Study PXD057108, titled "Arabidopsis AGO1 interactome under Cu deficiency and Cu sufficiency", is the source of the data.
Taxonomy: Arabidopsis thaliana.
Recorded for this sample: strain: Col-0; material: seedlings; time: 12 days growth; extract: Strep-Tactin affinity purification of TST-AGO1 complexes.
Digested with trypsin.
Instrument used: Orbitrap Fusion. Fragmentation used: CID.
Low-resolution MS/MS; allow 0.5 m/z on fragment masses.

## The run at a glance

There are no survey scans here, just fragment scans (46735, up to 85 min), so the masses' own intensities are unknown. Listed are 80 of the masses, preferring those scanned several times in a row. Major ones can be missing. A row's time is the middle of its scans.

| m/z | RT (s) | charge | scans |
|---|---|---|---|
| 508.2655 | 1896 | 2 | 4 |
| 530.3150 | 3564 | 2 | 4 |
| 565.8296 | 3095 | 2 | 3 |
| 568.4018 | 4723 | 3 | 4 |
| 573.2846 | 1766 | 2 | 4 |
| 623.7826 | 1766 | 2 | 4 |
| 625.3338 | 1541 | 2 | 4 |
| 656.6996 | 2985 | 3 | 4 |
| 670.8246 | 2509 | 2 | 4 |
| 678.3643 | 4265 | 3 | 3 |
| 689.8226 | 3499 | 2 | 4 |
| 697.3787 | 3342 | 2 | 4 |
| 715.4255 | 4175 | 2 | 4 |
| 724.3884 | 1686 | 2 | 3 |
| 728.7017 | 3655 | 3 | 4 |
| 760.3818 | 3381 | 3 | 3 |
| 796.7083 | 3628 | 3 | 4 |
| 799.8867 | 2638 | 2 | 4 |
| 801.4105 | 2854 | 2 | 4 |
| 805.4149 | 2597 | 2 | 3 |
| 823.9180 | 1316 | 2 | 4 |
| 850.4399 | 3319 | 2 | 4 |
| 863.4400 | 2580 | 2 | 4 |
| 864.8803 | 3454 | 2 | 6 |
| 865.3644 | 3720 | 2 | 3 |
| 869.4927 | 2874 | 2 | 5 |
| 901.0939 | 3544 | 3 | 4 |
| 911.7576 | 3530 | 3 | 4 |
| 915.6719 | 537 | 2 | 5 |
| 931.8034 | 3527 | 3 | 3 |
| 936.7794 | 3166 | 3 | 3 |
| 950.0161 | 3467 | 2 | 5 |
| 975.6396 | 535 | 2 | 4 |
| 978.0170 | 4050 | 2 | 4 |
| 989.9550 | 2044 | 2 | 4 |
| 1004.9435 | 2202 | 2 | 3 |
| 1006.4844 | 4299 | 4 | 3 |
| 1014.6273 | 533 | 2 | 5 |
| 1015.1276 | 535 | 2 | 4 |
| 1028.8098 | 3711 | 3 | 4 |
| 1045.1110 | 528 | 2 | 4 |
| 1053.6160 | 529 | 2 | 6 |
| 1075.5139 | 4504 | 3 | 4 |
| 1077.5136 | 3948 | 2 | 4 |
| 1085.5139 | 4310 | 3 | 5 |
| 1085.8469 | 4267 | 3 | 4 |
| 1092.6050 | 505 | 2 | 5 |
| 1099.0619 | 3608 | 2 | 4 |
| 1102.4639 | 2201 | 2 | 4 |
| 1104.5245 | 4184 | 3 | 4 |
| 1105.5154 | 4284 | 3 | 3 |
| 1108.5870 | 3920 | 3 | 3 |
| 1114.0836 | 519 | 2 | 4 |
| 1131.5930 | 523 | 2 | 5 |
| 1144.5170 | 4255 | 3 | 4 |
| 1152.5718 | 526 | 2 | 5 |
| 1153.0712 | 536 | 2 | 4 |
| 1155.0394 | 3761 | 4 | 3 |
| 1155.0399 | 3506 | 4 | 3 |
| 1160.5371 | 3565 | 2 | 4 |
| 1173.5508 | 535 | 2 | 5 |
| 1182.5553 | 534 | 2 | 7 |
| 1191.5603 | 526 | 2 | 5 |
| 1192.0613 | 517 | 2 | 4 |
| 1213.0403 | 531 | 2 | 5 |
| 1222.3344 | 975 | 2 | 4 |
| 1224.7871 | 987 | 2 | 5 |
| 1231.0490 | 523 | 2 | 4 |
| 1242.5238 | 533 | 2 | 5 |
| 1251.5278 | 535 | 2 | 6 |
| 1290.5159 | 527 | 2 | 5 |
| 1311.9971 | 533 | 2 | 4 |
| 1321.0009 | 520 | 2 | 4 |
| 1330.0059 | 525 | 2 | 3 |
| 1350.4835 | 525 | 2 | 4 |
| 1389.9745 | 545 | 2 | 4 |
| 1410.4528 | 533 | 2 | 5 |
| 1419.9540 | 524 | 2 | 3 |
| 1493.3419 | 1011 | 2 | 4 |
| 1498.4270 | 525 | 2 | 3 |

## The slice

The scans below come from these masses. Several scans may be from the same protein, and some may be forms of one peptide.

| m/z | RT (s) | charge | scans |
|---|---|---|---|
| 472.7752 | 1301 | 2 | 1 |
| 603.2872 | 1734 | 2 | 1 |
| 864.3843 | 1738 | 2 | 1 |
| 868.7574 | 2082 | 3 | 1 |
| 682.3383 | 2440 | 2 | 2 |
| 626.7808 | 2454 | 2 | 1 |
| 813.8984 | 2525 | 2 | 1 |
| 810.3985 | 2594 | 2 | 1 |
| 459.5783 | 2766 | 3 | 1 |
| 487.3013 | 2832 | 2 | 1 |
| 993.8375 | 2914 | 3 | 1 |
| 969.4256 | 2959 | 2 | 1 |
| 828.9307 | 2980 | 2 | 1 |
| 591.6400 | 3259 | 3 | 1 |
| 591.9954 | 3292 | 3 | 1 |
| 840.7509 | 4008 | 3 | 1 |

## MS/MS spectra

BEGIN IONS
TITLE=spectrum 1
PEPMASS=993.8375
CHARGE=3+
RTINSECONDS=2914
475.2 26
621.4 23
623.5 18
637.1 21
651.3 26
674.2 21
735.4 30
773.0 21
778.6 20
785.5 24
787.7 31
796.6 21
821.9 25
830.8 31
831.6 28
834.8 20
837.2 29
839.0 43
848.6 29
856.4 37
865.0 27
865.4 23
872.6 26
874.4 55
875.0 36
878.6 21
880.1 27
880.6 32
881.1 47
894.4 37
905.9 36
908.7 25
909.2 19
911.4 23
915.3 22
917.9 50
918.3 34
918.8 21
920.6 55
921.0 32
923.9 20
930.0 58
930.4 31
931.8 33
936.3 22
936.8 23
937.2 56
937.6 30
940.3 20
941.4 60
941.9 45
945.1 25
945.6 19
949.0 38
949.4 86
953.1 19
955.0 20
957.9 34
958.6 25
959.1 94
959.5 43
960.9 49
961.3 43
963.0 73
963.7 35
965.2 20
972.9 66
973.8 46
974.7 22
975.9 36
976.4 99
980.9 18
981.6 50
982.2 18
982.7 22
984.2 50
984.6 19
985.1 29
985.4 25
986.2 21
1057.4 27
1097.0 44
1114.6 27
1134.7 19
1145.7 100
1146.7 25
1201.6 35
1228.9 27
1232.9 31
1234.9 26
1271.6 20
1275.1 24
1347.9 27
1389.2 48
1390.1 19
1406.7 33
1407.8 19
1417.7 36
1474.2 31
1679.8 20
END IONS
Peak labels:
621.4,y7
651.3,b12²⁺
735.4,y8
778.6,b16-H2O²⁺
787.7,b16²⁺
821.9,b17-H2O²⁺
830.8,b17²⁺
848.6,y9
865.4,b18-H2O²⁺
874.4,b18²⁺
917.9,b19²⁺
931.8,y21²⁺
949.4,y10
981.6,y22²⁺
1145.7,y12
1146.7,y12 iso1
1232.9,y13
1406.7,y15
1407.8,y15 iso1
Peptide candidates:
  KKDEEDTTAVAIGGSASSSPVTLNGGGFVGK - probable
Protein: Serine/threonine-protein kinase 52 (CBC2, Q9FGB1)

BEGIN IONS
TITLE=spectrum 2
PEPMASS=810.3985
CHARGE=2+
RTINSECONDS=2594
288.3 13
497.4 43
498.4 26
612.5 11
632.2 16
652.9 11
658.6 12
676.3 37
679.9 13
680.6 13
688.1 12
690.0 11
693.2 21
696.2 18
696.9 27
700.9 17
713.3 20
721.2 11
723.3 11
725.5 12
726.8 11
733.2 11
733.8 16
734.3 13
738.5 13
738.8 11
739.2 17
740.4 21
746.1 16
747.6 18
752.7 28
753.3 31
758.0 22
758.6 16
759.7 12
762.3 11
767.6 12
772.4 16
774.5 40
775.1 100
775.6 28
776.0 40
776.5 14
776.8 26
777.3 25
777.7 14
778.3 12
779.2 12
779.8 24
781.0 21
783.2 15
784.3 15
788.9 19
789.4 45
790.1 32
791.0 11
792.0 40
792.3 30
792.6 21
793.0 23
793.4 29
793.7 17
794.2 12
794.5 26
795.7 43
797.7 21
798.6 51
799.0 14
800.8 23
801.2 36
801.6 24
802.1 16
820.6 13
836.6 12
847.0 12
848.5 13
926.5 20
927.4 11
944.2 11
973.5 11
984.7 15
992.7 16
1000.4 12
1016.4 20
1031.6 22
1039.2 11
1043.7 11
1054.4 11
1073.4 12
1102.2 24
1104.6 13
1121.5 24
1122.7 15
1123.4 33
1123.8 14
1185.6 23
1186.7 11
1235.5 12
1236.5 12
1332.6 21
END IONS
Peak labels:
288.3,y2
676.3,y6
789.4,y7
801.2,prec-H2O²⁺
926.5,y8 or b8-H2O
1054.4,y9
1185.6,y10
1186.7,y10 iso1
1332.6,b12
Peptide candidates:
  YATVMQHITGDDIR - probable
Protein: Phosphoinositide phosphatase SAC7 (SAC7, Q9C5G5)

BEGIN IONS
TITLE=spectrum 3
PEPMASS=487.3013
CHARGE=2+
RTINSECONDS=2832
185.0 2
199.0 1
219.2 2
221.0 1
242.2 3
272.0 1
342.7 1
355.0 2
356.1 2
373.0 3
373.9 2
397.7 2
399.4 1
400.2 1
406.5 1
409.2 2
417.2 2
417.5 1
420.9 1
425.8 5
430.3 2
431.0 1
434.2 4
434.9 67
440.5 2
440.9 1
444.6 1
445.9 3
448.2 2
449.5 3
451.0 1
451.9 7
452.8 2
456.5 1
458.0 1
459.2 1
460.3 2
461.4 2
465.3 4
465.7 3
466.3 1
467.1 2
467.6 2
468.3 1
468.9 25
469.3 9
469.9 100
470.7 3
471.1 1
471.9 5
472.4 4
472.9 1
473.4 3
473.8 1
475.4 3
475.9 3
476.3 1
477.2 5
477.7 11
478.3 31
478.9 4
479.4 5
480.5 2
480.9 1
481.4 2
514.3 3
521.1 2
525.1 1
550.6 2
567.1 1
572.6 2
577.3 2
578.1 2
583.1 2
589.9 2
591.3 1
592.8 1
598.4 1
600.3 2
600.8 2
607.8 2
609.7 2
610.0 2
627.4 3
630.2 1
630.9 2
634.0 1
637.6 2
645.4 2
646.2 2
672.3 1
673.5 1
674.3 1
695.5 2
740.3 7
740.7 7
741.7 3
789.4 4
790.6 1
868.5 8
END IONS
Peak labels:
434.9,b8²⁺
478.3,prec-H2O²⁺
514.3,b5
627.4,b6
789.4,y7
790.6,y7 iso1
868.5,b8
Peptide candidates:
  LASELLLKS - probable
Protein: Long chain base biosynthesis protein 1 (LCB1, Q94IB8)

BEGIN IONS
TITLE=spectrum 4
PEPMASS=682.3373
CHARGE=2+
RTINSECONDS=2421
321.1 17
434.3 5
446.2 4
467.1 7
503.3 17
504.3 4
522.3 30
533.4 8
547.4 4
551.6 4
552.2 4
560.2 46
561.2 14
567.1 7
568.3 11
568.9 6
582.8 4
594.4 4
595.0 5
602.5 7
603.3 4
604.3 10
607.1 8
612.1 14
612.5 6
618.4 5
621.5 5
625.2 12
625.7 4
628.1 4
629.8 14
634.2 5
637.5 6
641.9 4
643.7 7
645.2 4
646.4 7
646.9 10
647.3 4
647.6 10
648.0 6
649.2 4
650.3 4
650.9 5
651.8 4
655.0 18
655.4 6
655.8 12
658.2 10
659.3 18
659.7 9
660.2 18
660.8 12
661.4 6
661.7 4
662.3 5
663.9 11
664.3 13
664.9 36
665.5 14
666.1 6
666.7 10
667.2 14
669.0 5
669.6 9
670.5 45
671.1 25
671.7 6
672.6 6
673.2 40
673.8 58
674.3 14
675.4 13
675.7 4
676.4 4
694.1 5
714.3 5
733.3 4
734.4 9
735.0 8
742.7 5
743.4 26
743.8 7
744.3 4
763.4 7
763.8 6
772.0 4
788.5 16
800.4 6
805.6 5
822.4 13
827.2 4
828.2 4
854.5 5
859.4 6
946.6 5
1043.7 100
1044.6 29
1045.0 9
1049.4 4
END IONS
Peak labels:
321.1,b2
434.3,y3
522.3,y10²⁺
533.4,y4
604.3,y5
671.1,b6-H2O
673.8,prec-H2O²⁺
788.5,y7
859.4,y8
946.6,y9
1043.7,y10
1044.6,y10 iso1
Peptide candidates:
  C(+57.02)C(+57.02)PSALAAVMKR - secure
Protein: Serine/threonine-protein kinase 52 (CBC2, Q9FGB1)

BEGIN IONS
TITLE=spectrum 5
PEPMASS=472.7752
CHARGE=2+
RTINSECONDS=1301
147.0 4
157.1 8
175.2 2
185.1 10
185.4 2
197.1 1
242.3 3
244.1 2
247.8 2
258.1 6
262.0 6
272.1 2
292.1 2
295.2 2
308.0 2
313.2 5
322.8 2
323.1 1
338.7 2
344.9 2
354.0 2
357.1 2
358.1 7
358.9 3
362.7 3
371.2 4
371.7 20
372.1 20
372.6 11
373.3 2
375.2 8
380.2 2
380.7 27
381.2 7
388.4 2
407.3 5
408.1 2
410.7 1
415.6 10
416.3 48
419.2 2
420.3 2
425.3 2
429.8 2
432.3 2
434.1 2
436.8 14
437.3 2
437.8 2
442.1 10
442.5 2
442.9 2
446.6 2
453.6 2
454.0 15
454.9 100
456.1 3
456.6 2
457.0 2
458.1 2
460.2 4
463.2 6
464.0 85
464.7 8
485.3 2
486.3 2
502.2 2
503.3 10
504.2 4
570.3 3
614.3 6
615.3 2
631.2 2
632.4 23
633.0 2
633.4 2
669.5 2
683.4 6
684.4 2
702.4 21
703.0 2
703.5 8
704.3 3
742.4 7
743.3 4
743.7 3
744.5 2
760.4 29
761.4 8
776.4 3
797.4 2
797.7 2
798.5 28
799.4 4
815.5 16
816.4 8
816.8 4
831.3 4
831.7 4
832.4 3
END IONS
Peak labels:
157.1,a2
185.1,b2
313.2,b3
375.2,y3
380.7,y6²⁺
416.3,y7²⁺
425.3,b4-NH3
442.1,b4
464.0,prec-H2O²⁺
464.7,prec-NH3²⁺
485.3,y4-H2O
503.3,y4
504.2,y4 iso1
570.3,b5
614.3,y5-H2O
615.3,y5-H2O iso1
632.4,y5
683.4,b6
684.4,b6 iso1
742.4,y6-H2O
743.3,y6-H2O iso1
760.4,y6
761.4,y6 iso1
798.5,b7
799.4,b7 iso1
Peptide candidates:
  LAQEKLDK - secure
Protein: Dicarboxylate transporter 1, chloroplastic (DIT1, Q9LXV3)

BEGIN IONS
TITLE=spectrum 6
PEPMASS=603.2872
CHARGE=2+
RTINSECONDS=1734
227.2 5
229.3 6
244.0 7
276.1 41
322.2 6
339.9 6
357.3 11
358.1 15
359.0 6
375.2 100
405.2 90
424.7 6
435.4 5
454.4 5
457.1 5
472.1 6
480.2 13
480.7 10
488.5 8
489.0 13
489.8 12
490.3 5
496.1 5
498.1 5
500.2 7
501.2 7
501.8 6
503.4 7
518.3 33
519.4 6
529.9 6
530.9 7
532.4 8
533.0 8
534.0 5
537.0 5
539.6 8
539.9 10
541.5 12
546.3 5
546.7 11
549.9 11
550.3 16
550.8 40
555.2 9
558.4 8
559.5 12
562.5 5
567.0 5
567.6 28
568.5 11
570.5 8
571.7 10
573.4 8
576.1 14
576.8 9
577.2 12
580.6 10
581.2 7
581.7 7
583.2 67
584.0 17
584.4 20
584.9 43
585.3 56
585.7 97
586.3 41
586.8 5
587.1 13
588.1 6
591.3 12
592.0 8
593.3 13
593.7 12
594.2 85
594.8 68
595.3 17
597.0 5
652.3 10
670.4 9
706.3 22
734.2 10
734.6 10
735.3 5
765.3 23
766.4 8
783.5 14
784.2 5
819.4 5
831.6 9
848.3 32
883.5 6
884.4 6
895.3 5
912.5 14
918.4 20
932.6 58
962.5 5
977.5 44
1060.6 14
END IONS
Peak labels:
276.1,y2
358.1,b3
405.2,y3
424.7,y7²⁺
500.2,y4-H2O
501.2,y4-NH3
518.3,y4
519.4,y4 iso1
583.2,b5-H2O
594.2,prec-H2O²⁺
848.3,y7
977.5,y8
Peptide candidates:
  EVENESLETR - secure
Protein: hypothetical protein (AT9943_LOCUS22579, A0A7G2FHF4)

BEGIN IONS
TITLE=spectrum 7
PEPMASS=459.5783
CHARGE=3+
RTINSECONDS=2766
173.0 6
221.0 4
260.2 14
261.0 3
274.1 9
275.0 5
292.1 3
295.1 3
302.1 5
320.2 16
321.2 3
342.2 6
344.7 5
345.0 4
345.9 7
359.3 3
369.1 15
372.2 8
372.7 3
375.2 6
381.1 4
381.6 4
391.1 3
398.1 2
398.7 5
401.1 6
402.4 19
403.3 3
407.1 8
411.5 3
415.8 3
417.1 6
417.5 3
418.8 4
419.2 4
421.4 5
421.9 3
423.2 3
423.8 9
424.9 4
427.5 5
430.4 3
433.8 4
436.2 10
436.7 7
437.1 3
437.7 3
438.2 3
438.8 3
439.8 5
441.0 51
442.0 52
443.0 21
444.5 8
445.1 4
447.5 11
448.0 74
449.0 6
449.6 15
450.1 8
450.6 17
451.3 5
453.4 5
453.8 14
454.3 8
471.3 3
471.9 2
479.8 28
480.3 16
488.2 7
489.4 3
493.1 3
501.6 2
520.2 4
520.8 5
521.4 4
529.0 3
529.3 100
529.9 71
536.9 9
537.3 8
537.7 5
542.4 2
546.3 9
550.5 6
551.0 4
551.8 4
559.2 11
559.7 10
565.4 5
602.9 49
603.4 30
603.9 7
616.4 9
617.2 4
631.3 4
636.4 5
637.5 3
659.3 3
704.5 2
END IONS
Peak labels:
173.0,b2
260.2,y2
320.2,b3
372.2,b7-H2O²⁺
375.2,y3
419.2,b4
436.2,b8-H2O²⁺
453.8,prec-H2O³⁺
479.8,y8²⁺
488.2,y4
489.4,y4 iso1
529.3,y9²⁺
559.2,b10²⁺
602.9,y10²⁺
616.4,y5
617.2,y5 iso1
Peptide candidates:
  DGFVRADQIDLK - secure
Protein: Serine/threonine-protein kinase 52 (CBC2, Q9FGB1)

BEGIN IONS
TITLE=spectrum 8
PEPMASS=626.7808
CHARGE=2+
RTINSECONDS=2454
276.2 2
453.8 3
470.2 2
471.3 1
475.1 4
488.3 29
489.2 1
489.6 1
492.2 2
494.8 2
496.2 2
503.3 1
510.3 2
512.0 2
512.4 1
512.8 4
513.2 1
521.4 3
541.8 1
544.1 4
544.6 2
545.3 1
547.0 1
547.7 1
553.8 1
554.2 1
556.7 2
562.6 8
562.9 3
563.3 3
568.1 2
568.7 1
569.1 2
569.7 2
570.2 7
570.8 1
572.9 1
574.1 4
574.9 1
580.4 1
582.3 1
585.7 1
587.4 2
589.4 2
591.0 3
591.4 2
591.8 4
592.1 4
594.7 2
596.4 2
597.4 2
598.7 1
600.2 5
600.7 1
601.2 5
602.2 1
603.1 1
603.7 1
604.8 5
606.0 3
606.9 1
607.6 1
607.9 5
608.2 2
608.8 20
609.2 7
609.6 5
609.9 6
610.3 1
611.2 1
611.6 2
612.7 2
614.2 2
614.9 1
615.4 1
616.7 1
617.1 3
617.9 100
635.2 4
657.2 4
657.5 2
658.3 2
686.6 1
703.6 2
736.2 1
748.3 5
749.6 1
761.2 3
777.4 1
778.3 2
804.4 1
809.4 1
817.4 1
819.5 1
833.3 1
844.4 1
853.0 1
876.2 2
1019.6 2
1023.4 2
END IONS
Peak labels:
475.1,b4-NH3
488.3,y4
489.2,y4 iso1
492.2,b4
562.6,y9²⁺
601.2,y5
602.2,y5 iso1
617.9,prec-H2O²⁺
635.2,b5-NH3
748.3,b6-NH3
761.2,y6
Peptide candidates:
  QTFDC(+57.02)LPDEK - secure
Protein: GEM-like protein 1 (FIP1, Q9SE96)

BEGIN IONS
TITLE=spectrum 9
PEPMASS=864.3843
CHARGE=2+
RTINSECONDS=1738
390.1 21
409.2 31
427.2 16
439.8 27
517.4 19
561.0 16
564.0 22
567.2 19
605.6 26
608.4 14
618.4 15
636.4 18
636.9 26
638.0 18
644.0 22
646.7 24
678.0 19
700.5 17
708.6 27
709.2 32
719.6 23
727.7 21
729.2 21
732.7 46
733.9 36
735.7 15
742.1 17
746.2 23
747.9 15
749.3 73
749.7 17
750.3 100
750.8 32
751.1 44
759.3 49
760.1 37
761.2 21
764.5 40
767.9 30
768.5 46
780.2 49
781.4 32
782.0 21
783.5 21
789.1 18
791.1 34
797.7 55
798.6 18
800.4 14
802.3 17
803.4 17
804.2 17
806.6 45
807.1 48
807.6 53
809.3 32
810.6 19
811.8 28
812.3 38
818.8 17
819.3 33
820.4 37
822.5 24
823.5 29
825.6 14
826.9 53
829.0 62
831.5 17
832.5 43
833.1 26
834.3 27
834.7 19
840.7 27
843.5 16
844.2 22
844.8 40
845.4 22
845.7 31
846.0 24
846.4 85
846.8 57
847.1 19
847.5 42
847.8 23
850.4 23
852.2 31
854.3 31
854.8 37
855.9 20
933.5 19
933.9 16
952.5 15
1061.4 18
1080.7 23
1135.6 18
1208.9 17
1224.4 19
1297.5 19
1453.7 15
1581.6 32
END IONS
Peak labels:
390.1,b3
807.6,y13²⁺
834.3,y7
933.5,y8
1061.4,y9
1453.7,y12
1581.6,b13
Peptide candidates:
  NC(+57.02)DNYQVTKDDVEK - probable
Protein: Aconitate hydratase 2, mitochondrial (ACO2, Q94A28)

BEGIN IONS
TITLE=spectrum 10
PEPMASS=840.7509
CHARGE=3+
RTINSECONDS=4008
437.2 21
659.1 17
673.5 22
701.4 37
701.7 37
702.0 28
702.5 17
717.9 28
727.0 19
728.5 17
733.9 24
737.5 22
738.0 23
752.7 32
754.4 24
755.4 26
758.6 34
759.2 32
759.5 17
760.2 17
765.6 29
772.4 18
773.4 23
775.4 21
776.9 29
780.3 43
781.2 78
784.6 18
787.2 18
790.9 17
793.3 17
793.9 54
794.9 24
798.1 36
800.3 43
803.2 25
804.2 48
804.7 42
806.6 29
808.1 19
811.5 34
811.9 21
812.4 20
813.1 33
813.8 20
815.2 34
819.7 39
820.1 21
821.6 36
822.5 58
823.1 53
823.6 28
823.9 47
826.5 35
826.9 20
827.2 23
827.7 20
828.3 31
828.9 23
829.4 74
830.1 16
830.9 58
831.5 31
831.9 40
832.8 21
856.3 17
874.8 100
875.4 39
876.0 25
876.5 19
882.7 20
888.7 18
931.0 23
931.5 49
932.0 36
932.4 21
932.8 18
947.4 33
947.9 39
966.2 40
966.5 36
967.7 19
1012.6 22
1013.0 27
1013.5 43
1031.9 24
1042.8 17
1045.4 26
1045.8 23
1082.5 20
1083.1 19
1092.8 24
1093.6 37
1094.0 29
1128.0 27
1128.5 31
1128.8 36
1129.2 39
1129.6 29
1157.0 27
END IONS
Peak labels:
701.7,y13²⁺
752.7,y21³⁺
772.4,b6
780.3,y15²⁺
830.9,y16²⁺
874.8,y17²⁺
931.5,y18²⁺
1012.6,y19²⁺
1092.8,y20²⁺
1128.5,y21²⁺
Peptide candidates:
  TYAC(+57.02)YLSTSAGPVLGVMYLSTHK isolated at M+1 - probable
Protein: GEM-like protein 1 (FIP1, Q9SE96)

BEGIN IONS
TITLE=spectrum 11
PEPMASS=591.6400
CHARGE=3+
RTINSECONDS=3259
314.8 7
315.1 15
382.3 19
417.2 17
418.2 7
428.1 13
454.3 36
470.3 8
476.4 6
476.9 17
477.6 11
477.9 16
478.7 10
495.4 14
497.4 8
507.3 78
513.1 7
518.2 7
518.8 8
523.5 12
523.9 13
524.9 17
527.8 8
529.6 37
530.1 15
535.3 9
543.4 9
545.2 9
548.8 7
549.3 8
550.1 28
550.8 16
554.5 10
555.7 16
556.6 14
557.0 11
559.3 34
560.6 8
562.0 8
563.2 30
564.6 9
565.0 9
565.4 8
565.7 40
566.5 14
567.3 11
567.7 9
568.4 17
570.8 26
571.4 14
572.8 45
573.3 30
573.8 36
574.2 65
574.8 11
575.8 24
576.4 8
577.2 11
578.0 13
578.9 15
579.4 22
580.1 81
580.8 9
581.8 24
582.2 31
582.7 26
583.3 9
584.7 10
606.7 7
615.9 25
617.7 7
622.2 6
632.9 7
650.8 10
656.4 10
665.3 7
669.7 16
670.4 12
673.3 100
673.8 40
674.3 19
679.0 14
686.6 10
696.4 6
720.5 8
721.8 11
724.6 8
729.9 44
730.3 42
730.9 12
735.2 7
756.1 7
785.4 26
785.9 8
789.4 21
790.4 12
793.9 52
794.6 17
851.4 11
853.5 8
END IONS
Peak labels:
315.1,b3
417.2,y3
428.1,b4
495.4,y8²⁺
529.6,y13³⁺
545.2,y4
559.3,y9²⁺
615.9,y10²⁺
656.4,b6 or y5-H2O
673.3,y11²⁺
679.0,b12²⁺
729.9,y12²⁺
789.4,y6
790.4,y6 iso1
793.9,y13²⁺
851.4,y14²⁺
853.5,b8-H2O
Peptide candidates:
  ADQIDLKSLDEQLER - secure
Protein: Serine/threonine-protein kinase 52 (CBC2, Q9FGB1)

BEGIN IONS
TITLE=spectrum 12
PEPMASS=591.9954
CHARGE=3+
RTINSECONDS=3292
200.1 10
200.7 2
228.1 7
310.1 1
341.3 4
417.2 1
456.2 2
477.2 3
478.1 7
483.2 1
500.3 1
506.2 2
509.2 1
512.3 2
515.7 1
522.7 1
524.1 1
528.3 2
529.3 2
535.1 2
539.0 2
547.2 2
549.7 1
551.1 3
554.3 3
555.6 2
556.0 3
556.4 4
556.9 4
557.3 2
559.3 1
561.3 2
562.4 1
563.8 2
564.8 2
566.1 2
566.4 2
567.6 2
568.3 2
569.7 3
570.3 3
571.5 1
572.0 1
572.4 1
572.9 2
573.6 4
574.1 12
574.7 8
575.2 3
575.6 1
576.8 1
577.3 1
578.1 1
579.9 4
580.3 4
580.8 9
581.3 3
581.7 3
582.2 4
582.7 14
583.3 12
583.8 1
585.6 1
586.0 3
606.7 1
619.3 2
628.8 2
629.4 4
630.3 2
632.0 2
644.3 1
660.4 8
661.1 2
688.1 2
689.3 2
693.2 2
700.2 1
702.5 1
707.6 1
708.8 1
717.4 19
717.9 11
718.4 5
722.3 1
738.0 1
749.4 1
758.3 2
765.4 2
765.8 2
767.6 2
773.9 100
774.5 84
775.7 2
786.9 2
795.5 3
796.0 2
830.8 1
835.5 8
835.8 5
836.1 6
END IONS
Peak labels:
341.3,b3
477.2,y4
556.4,b5
566.4,y10²⁺
660.4,y12²⁺
717.4,y13²⁺
795.5,y14²⁺
Peptide candidates:
  IARNTSQIGSRLNSTR - favoured
  NILNGTVFREPIIC(+57.02)K - outside chance
Another sequence also explains some of the peaks.
Protein: HSP60-2 (AXX17_At2g29650, A0A178VPJ6), if the peptide is right

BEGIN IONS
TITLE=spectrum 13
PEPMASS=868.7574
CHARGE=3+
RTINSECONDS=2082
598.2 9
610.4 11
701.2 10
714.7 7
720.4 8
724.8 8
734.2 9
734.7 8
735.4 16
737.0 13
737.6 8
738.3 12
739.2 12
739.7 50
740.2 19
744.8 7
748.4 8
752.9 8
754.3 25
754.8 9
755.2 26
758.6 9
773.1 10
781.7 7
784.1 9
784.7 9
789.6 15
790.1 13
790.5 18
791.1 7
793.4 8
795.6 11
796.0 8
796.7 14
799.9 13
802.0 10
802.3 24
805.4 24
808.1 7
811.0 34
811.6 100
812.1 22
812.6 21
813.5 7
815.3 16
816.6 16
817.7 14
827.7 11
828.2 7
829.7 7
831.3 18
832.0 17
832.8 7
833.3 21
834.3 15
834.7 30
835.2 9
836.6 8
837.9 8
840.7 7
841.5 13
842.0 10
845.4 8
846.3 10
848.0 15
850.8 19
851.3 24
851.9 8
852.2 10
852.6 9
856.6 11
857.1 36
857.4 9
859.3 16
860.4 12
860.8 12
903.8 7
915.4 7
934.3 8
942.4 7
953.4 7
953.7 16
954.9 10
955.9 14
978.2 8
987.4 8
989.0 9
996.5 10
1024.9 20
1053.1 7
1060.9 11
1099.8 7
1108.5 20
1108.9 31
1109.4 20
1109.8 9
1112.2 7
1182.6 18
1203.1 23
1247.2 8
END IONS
Peak labels:
738.3,y6
739.7,y22³⁺
789.6,b17²⁺
845.4,y16²⁺
915.4,b10
953.7,y18²⁺
989.0,y19²⁺
1108.9,y22²⁺
Peptide candidates:
  ISSTPAAASEPSKAAAHSSDYAPYPK - probable
Protein: GEM-like protein 1 (FIP1, Q9SE96)

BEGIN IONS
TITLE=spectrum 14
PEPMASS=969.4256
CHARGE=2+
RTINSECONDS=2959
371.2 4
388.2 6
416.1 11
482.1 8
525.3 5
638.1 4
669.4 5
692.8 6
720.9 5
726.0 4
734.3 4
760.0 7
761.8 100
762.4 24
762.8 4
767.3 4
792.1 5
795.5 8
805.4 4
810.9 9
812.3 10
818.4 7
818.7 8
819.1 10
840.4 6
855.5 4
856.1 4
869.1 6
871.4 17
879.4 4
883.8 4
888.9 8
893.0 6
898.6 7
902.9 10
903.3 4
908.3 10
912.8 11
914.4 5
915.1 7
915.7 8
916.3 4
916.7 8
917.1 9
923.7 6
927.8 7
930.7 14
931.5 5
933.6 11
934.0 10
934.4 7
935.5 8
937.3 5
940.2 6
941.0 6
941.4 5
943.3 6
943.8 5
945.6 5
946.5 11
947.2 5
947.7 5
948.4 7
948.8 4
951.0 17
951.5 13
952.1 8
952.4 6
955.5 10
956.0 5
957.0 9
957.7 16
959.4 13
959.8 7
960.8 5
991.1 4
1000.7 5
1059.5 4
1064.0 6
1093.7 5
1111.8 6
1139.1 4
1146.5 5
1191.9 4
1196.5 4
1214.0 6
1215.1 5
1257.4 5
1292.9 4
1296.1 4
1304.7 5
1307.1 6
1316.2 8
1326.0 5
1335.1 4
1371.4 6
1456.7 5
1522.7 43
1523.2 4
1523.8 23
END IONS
Peak labels:
388.2,a5
416.1,b5
482.1,y3
761.8,y12²⁺
795.5,y6-NH3
812.3,y6
912.8,y15²⁺
1196.5,y9
1456.7,b14
1522.7,y12
Peptide candidates:
  GGGMIPNDQQQGC(+57.02)LC(+57.02)FR - secure
Protein: Serine/threonine-protein kinase 52 (CBC2, Q9FGB1)

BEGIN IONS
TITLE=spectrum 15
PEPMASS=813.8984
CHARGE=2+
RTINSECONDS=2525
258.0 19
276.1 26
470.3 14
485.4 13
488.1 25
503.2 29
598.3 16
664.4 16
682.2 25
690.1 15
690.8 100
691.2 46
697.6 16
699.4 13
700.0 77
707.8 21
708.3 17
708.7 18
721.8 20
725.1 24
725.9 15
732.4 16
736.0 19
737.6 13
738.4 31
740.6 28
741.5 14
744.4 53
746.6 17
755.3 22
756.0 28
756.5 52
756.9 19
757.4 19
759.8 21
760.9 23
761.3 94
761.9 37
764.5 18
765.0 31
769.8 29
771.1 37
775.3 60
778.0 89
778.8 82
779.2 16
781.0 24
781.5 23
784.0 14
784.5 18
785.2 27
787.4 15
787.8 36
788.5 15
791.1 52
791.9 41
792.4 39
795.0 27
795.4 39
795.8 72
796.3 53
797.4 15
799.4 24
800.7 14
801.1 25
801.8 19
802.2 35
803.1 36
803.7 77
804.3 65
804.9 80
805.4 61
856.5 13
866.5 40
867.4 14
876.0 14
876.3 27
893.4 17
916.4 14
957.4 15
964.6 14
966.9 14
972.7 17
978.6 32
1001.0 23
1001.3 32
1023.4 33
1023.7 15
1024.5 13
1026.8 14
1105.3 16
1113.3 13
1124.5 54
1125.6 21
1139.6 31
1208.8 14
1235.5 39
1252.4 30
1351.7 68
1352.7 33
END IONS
Relative to scan 8, this peptide measures about 374.24 Da heavier. The peaks in common include that scan's y4 and y6. Shifted by that mass: that scan's b4 to 866.5 (b7 here).
Peak labels:
276.1,y2
470.3,y4-H2O
485.4,b4-H2O
488.1,y4
503.2,b4
690.8,y11²⁺
761.3,y6
764.5,y12²⁺
804.9,prec-H2O²⁺
866.5,b7
867.4,b7 iso1
876.3,y7
1023.4,y8
1124.5,y9
1125.6,y9 iso1
1139.6,b9
1252.4,y10
1351.7,b11
1352.7,b11 iso1
Peptide candidates:
  VFKQTFDC(+57.02)LPDEK - secure
Protein: GEM-like protein 1 (FIP1, Q9SE96)

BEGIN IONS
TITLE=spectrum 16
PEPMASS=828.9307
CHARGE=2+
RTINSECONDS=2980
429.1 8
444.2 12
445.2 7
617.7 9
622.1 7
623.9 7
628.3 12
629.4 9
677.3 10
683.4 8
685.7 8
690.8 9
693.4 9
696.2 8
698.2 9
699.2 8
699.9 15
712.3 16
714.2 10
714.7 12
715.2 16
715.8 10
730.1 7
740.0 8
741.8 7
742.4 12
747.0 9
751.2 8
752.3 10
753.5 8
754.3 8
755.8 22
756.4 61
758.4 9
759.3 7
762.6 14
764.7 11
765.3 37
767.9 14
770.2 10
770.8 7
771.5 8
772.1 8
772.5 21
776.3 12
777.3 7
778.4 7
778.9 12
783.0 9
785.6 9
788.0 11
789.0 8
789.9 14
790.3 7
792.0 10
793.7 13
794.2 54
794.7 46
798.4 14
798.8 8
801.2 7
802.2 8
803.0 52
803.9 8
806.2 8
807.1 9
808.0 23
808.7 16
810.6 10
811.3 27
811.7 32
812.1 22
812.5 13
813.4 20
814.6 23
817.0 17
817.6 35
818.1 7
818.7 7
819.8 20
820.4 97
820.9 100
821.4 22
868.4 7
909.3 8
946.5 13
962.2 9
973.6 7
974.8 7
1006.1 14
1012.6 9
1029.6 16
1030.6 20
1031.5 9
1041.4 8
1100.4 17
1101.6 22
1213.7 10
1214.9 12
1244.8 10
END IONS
Peak labels:
444.2,b4
628.3,b6
693.4,y5-H2O
765.3,y13²⁺
820.4,prec-H2O²⁺
820.9,prec-NH3²⁺
946.5,b9
1029.6,y8
1100.4,y9
1213.7,y10
Peptide candidates:
  KAEDLAGNFWQHLK - secure
Protein: GEM-like protein 1 (FIP1, Q9SE96)

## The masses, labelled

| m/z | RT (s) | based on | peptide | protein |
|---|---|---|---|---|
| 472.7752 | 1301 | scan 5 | LAQEKLDK | DIT1 |
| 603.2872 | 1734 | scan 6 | EVENESLETR | hypothetical protein (A0A7G2FHF4) |
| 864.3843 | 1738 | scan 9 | NC(+57.02)DNYQVTKDDVEK | ACO2 |
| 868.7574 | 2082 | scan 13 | ISSTPAAASEPSKAAAHSSDYAPYPK | FIP1 |
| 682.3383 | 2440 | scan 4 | C(+57.02)C(+57.02)PSALAAVMKR | CBC2 |
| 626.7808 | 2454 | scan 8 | QTFDC(+57.02)LPDEK | FIP1 |
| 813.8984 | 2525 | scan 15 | VFKQTFDC(+57.02)LPDEK | FIP1 |
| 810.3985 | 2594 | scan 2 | YATVMQHITGDDIR | SAC7 |
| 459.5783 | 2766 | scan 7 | DGFVRADQIDLK | CBC2 |
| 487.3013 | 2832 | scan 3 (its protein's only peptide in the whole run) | LASELLLKS | LCB1 (rests on one peptide) |
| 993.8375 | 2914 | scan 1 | KKDEEDTTAVAIGGSASSSPVTLNGGGFVGK | CBC2 |
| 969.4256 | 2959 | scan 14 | GGGMIPNDQQQGC(+57.02)LC(+57.02)FR | CBC2 |
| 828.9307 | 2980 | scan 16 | KAEDLAGNFWQHLK | FIP1 |
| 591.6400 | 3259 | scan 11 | ADQIDLKSLDEQLER | CBC2 |
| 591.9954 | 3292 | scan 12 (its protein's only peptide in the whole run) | IARNTSQIGSRLNSTR (uncertain) | HSP60-2 (A0A178VPJ6), if the peptide is right (rests on one peptide) |
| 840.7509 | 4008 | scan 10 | TYAC(+57.02)YLSTSAGPVLGVMYLSTHK isolated at M+1 | FIP1 |

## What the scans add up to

- Scans 1, 4, 7, 11 and 14: 5 peptides of Serine/threonine-protein kinase 52 (CBC2, Q9FGB1). These scans cover residues 6-25, 38-68, 326-337 and 364-380 of its 385 residues.
- Scans 8, 10, 13, 15 and 16: 5 peptides of GEM-like protein 1 (FIP1, Q9SE96). These scans cover residues 12-37, 98-111, 139-151 and 155-177 of its 259 residues.